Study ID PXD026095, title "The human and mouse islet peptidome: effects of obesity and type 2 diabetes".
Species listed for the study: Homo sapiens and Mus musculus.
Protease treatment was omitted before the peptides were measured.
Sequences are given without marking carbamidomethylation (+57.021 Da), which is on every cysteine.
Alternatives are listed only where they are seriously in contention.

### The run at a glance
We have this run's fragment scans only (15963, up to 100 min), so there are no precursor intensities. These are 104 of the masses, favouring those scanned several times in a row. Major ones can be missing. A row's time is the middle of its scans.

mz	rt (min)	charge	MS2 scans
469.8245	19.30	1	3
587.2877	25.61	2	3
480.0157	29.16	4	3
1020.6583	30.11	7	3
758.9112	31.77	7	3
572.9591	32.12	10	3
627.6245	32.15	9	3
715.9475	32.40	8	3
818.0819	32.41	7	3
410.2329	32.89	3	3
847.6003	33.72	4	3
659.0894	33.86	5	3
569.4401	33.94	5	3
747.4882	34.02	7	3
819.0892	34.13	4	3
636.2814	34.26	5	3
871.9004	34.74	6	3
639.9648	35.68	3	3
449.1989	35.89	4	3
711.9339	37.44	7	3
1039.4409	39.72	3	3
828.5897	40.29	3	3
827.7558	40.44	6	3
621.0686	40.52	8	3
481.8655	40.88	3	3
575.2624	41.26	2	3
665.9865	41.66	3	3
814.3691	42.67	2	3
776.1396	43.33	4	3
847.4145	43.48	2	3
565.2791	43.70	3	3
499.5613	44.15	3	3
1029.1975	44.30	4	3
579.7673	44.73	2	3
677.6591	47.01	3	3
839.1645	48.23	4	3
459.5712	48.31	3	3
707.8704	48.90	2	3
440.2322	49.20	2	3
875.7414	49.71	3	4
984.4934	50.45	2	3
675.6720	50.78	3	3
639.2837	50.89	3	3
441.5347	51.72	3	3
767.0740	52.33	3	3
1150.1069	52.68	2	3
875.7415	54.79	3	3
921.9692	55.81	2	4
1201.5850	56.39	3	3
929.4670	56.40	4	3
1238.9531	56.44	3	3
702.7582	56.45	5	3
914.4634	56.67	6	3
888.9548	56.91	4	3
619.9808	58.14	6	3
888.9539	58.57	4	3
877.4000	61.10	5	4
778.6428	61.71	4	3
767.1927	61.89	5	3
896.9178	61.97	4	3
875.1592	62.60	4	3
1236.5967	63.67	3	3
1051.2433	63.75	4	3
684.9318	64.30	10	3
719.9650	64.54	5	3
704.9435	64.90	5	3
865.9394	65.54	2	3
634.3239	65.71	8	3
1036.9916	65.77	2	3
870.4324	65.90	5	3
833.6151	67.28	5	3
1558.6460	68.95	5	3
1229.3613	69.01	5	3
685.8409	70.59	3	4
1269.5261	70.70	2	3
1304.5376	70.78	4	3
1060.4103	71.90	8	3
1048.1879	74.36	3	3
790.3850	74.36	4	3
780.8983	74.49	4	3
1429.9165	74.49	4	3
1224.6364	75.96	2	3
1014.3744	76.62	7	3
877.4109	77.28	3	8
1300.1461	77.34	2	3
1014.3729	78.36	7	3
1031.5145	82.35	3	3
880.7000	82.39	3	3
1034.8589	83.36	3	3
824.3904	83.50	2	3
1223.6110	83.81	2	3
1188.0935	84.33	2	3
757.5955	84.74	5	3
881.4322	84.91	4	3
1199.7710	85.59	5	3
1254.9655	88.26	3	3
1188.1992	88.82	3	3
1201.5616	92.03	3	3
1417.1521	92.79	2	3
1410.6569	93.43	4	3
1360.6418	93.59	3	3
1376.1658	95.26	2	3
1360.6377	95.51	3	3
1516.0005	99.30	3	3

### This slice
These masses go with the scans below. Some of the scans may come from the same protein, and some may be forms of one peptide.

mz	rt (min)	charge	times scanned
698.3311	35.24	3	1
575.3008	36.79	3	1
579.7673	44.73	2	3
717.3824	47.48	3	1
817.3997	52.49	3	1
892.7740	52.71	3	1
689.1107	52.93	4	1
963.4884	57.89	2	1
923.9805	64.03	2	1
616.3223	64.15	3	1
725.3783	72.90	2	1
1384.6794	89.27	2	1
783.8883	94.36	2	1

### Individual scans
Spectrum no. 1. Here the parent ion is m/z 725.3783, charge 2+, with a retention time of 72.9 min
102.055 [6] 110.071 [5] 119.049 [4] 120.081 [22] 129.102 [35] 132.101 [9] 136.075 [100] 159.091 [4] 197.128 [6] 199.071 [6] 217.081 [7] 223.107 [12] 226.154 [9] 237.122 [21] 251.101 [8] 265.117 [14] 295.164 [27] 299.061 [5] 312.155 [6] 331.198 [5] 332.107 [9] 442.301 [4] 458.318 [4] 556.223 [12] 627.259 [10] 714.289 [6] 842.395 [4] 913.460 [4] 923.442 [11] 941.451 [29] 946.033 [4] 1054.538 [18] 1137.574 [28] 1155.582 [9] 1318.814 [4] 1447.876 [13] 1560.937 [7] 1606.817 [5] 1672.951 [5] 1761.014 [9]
Matched peaks:
y1 132.101
y2 295.164
b3 312.155
b5 556.223
b6 627.259
b7 714.289
b8 842.395
b9 941.451
b10 1054.538
b11 1155.582
b9-18 923.442
b11-18 1137.574
a2 197.128
a9 913.460
internal SE-18 199.071
internal SE 217.081
internal TY-28 237.122
internal TY 265.117
internal SED 332.107
internal KVIT 442.301
imm. E 102.055
imm. Y 136.075
ID: [-17.0265]-QLSEDASKVITYL
Est. probability: 99%
Alternative assignments: -

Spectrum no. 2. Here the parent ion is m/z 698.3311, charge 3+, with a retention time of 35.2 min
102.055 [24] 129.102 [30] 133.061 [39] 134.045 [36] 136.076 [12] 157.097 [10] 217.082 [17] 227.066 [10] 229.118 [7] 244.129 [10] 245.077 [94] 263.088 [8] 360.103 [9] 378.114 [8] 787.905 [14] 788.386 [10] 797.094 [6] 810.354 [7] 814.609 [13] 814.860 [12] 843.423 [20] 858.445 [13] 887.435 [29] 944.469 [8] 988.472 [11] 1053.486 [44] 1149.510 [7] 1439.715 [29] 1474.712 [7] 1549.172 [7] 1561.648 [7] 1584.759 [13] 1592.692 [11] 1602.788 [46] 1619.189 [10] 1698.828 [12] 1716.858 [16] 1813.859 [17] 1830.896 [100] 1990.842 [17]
Matched peaks:
y1 134.045
y2 263.088
y3 378.114
y9 1149.510
b2 157.097
b3 244.129
b8 843.423
b9 944.469
b13 1439.715
b14 1602.788
b15^2 858.445
b16 1830.896
y2-18 245.077
y3-18 360.103
b16-17 1813.859
a2 129.102
internal DT 217.082
internal LD 229.118
imm. E 102.055
imm. Y 136.076
ID: VGSLKNEDTPNRQYLDED
Est. probability: 99%
Alternative assignments: -

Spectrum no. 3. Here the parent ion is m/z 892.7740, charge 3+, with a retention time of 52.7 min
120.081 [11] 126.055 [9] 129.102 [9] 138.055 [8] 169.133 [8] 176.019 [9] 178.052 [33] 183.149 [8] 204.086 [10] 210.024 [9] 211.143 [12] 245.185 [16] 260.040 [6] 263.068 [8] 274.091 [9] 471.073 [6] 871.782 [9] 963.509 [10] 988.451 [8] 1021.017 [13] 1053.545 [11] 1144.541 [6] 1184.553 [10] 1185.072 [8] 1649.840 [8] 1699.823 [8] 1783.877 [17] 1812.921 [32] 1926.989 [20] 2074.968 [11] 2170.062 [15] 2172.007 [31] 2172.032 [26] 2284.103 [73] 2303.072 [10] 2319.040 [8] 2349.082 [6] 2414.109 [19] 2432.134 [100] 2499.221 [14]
Matched peaks:
y2 245.185
b2 211.143
b10 1053.545
b15 1649.840
b16 1812.921
b17^2 963.509
b18^2 1021.017
b19 2170.062
b21 2432.134
y20-18 2349.082
y22-64 2499.221
b21-18 2414.109
a2 183.149
ID: IPVGSLKNEDTPNRQYLDEDM[+15.9949]LL
Est. probability: 90%
Alternative assignments: -

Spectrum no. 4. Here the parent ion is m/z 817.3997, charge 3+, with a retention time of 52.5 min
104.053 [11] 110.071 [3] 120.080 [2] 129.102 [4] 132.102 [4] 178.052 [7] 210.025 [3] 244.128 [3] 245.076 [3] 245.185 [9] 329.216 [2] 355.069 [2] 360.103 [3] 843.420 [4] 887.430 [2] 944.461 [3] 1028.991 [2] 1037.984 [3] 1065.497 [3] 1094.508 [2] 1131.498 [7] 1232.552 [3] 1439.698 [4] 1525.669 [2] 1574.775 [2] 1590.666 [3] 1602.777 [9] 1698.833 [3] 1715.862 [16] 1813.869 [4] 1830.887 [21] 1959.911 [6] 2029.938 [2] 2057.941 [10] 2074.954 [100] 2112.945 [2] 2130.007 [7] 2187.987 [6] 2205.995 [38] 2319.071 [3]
Compared with scan 2, this peptide measures about 357.21 Da heavier. The peaks in common include that scan's b3, b8, b9, b13, b14 and b16.
Matched peaks:
y1 132.102
y2 245.185
b3 244.128
b8 843.420
b9 944.461
b13 1439.698
b14 1602.777
b15 1715.862
b16 1830.887
b17 1959.911
b18 2074.954
b18^2 1037.984
b19 2205.995
b20 2319.071
b15-17 1698.833
b16-17 1813.869
b18-17 2057.941
b18-18^2 1028.991
b19-18 2187.987
b19-18^2 1094.508
a2 129.102
a14 1574.775
internal ED 245.076
internal SLK 329.216
internal DED 360.103
imm. M 104.053
ID: VGSLKNEDTPNRQYLDEDMLL
Est. probability: 99%
Alternative assignments: -

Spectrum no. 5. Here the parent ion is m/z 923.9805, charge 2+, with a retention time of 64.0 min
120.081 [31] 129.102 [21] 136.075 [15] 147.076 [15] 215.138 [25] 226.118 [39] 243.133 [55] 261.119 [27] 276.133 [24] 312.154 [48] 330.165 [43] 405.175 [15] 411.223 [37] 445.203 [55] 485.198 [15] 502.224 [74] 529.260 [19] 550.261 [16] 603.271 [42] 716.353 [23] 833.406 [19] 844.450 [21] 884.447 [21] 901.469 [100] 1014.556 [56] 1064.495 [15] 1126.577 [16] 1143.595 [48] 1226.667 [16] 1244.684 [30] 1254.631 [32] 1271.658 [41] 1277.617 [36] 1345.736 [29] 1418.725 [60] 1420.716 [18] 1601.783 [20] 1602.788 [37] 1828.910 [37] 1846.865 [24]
Matched peaks:
y1 147.076
y2 261.119
y4 445.203
y5 502.224
y6 603.271
y7 716.353
y8 844.450
y9 901.469
y10 1014.556
y11 1143.595
y12 1271.658
y13 1418.725
b2 243.133
b3 330.165
b7 833.406
b11 1244.684
b12 1345.736
y5-17 485.198
y9-17 884.447
y11-17 1126.577
y12-17 1254.631
b3-18 312.154
b4-18 411.223
b11-18 1226.667
a2 215.138
internal FQ 276.133
internal FQE 405.175
imm. F 120.081
ID: LESVFQELGKLTGPSNQ
Est. probability: 99%
Alternative assignments: -

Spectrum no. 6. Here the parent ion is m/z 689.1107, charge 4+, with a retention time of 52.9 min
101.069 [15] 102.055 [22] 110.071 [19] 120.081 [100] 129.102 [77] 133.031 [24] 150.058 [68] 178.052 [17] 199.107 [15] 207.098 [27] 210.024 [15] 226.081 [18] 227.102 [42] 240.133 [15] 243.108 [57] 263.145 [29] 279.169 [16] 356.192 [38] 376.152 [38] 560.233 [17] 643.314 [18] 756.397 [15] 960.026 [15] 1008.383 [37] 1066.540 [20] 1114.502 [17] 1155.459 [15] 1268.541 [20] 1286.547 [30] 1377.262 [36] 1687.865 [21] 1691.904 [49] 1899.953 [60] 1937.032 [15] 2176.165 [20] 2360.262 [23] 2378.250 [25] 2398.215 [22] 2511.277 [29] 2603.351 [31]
Matched peaks:
y1 150.058
y3 376.152
y5 560.233
y14 1687.865
y16 1899.953
y20 2398.215
y21 2511.277
b2 243.108
b3 356.192
b9 1066.540
b14 1691.904
b16^2 960.026
b20 2378.250
b2-17 226.081
b18-18 2176.165
b20-18 2360.262
internal EP-28 199.107
internal EP 227.102
imm. Q 101.069
imm. E 102.055
imm. F 120.081
ID: NQLLQKEPDLRLENVQKFPSPEM
Est. probability: 90%
Alternative assignments: -

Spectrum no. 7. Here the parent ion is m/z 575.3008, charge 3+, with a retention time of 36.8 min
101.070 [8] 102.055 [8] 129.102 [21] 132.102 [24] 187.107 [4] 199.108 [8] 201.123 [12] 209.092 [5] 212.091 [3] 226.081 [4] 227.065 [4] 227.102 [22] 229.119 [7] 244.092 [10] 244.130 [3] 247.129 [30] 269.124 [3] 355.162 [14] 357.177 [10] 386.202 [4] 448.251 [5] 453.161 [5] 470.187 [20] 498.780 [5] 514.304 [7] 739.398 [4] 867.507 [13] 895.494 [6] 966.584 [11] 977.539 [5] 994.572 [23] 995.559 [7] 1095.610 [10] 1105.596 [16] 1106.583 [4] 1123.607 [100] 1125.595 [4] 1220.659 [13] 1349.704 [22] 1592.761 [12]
Matched peaks:
y1 132.102
y2 247.129
b4 386.202
b5 514.304
b9 895.494
b9^2 448.251
b10 994.572
b11 1123.607
b12 1220.659
b13 1349.704
y2-18 229.119
y3-18 357.177
b10-17 977.539
b11-18 1105.596
b11-17 1106.583
a9 867.507
a10 966.584
a11 1095.610
internal EP-28 199.108
internal EP-18 209.092
internal EP 227.102
internal QD 244.092
internal PNG 269.124
internal PEQ 355.162
internal PEQD 470.187
imm. Q 101.070
imm. E 102.055
ID: KAGEKPNGLVEPEQDL
Est. probability: 99%
Alternative assignments: -

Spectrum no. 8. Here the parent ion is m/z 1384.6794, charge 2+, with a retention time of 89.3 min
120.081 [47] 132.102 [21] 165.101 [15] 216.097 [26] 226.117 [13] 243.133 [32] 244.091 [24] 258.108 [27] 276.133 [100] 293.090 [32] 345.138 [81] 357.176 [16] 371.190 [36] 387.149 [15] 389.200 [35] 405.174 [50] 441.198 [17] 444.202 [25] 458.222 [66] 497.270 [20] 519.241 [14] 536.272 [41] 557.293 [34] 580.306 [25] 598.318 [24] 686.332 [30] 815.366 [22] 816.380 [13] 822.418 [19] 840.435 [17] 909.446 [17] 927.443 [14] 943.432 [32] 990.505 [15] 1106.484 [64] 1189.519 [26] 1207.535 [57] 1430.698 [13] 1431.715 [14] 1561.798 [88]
Matched peaks:
y1 132.102
y3 389.200
y4 536.272
y14 1561.798
b2 216.097
b3 345.138
b4 458.222
b5 557.293
b6 686.332
b7 815.366
b8 943.432
b9 1106.484
b10 1207.535
y2-18 243.133
y3-18 371.190
y4-17 519.241
b4-17 441.198
b10-18 1189.519
internal PQ 226.117
internal NE 244.091
internal EQ 258.108
internal FQ 276.133
internal NEI 357.176
internal EEQ 387.149
internal FQE 405.174
internal PQSLA 497.270
internal PQSLAT 598.318
imm. F 120.081
b7 13C 816.380
ID: TNEIVEEQYTPQSLATLESVFQEL
Est. probability: 99%
Alternative assignments: -

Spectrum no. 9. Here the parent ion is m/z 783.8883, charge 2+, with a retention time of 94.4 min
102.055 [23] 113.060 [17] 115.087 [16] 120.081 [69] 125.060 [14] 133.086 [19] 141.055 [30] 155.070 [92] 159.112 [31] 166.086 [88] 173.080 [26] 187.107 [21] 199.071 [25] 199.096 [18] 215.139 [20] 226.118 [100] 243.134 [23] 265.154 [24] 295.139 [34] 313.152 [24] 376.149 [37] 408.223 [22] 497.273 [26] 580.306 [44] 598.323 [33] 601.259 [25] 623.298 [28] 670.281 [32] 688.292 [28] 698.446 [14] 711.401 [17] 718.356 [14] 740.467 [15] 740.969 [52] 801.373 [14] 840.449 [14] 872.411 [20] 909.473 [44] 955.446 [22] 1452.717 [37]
Matched peaks:
y1 166.086
y2 265.154
b3 376.149
b5 601.259
b6 688.292
b7 801.373
b8 872.411
b6-18 670.281
b9-18 955.446
internal PQS-18 295.139
internal PQS 313.152
internal PQSLA 497.273
internal PQSLAT 598.323
imm. E 102.055
imm. F 120.081
ID: [-17.0265]-QYTPQSLATLESVF
Est. probability: 99%
Alternative assignments: -

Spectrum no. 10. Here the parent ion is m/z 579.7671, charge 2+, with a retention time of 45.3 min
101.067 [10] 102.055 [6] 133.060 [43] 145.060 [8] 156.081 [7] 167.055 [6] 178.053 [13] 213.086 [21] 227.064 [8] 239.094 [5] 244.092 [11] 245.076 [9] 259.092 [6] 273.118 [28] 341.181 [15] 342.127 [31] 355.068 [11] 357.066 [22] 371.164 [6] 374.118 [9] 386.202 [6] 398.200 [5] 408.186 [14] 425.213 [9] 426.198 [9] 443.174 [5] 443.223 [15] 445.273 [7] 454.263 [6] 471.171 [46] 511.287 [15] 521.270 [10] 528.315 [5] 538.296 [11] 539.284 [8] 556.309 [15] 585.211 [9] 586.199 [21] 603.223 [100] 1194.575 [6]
Matched peaks:
y1 133.060
y5 603.223
b2 145.060
b3 273.118
b4 386.202
b5 443.223
b6 556.309
y2-18 244.092
y2-17 245.076
y3-17 374.118
y5-18 585.211
y5-17 586.199
b5-18 425.213
b5-17 426.198
b6-18 538.296
b6-17 539.284
a6 528.315
internal PD 213.086
internal EE 259.092
internal PDE 342.127
internal PDEE 471.171
imm. E 102.055
ID: SGQLGLPDEEN
Est. probability: 98%
Alternative assignments: -

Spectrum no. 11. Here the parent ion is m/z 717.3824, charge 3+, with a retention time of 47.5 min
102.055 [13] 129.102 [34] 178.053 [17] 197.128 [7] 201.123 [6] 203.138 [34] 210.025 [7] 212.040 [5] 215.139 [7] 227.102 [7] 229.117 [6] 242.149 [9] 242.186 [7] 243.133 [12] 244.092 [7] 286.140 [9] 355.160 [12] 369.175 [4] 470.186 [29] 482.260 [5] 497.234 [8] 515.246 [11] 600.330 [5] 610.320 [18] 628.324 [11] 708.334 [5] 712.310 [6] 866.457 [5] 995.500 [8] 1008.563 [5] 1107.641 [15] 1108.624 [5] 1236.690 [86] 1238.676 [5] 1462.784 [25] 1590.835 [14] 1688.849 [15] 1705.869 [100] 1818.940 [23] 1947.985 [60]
Matched peaks:
y2 203.138
b2 242.186
b10 1008.563
b11 1107.641
b12 1236.690
b14 1462.784
b15 1590.835
b16 1705.869
b17 1818.940
b18 1947.985
b5-17 482.260
b16-17 1688.849
internal VE-28 201.123
internal LE-28 215.139
internal EP 227.102
internal VE 229.117
internal LE 243.133
internal QD 244.092
internal PEQ 355.160
internal PEQD 470.186
internal PNGLVE 610.320
internal PEQDLE 712.310
imm. E 102.055
ID: LKAGEKPNGLVEPEQDLELA
Est. probability: 90%
Alternative assignments: -

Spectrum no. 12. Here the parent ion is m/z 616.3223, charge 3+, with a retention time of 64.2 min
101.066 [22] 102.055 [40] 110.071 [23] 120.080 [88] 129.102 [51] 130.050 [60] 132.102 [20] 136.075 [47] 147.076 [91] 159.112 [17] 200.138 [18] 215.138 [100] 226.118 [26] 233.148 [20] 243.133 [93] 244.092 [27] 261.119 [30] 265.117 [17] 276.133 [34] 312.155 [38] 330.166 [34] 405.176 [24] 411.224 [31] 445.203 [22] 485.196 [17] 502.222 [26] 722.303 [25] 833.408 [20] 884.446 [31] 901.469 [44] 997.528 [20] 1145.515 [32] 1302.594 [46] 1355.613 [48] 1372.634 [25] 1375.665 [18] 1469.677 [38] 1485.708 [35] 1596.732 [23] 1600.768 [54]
Same neutral mass as scan 5, at another charge and at about the same time. Shared peaks include scan 5's b2, b3, b7, y1, y2, y4, y5 and y9.
Matched peaks:
y1 147.076
y2 261.119
y4 445.203
y5 502.222
y9 901.469
b2 243.133
b3 330.166
b7 833.408
y1-17 130.050
y2-17 244.092
y5-17 485.196
y9-17 884.446
y10-17 997.528
b3-18 312.155
b4-18 411.224
a2 215.138
internal FQ 276.133
internal FQE 405.176
imm. E 102.055
imm. F 120.080
ID: LESVFQELGKLTGPSNQ
Est. probability: 99%
Alternative assignments: -

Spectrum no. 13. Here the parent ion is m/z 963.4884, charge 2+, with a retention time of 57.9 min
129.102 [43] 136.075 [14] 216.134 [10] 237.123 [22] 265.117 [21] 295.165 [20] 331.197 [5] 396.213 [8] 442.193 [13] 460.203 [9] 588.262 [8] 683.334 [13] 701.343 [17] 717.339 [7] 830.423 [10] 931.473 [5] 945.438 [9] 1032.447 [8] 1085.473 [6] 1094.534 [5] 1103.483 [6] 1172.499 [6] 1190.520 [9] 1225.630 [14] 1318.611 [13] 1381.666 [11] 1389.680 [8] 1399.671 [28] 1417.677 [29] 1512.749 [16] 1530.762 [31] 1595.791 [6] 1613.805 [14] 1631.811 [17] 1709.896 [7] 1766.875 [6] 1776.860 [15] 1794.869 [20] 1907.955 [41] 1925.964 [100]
Against scan 1, this peptide measures about 476.22 Da heavier. Shared peaks include that scan's y2. Moved by the same mass: scan 1's b5 to 1032.447 (b9 here), b6 to 1103.483 (b10 here), b7 to 1190.520 (b11 here), b8 to 1318.611 (b12 here), b9 to 1417.677 (b13 here).
Matched peaks:
y2 295.165
y3 396.213
y11 1225.630
y15 1709.896
b4 460.203
b5 588.262
b6 701.343
b9 1032.447
b10 1103.483
b11 1190.520
b12 1318.611
b13 1417.677
b14 1530.762
b15 1631.811
b16 1794.869
b4-18 442.193
b6-18 683.334
b10-18 1085.473
b11-18 1172.499
b13-18 1399.671
b14-18 1512.749
b15-18 1613.805
b16-18 1776.860
a13 1389.680
a16 1766.875
prec 1925.964
internal SK 216.134
internal TY-28 237.123
internal TY 265.117
imm. Y 136.075
ID: ESKDQLSEDASKVITYL
Est. probability: 99%
Alternative assignments: -

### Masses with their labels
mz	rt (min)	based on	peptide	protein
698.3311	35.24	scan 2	VGSLKNEDTPNRQYLDED	Scg2
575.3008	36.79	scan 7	KAGEKPNGLVEPEQDL	Scg2
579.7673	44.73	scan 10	SGQLGLPDEEN	Scg2
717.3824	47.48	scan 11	LKAGEKPNGLVEPEQDLELA	Scg2
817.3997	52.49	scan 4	VGSLKNEDTPNRQYLDEDMLL	Scg2
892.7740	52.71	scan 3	IPVGSLKNEDTPNRQYLDEDM[+15.9949]LL	Scg2
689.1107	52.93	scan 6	NQLLQKEPDLRLENVQKFPSPEM	Scg2
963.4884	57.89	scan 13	ESKDQLSEDASKVITYL	Scg2
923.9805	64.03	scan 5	LESVFQELGKLTGPSNQ	Scg2
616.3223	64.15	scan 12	LESVFQELGKLTGPSNQ	Scg2
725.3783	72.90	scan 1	[-17.0265]-QLSEDASKVITYL	Scg2
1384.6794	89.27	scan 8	TNEIVEEQYTPQSLATLESVFQEL	Scg2
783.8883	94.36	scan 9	[-17.0265]-QYTPQSLATLESVF	Scg2

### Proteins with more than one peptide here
- Scans 1, 2, 3, 4, 5, 6, 7, 8, 9, 10, 11, 12 and 13: 12 peptides of Secretogranin-2 (Scg2, Q03517, Mus musculus). These scans cover residues 33-55, 184-216, 287-297, 300-316, 371-390 and 569-591 of its 617 residues.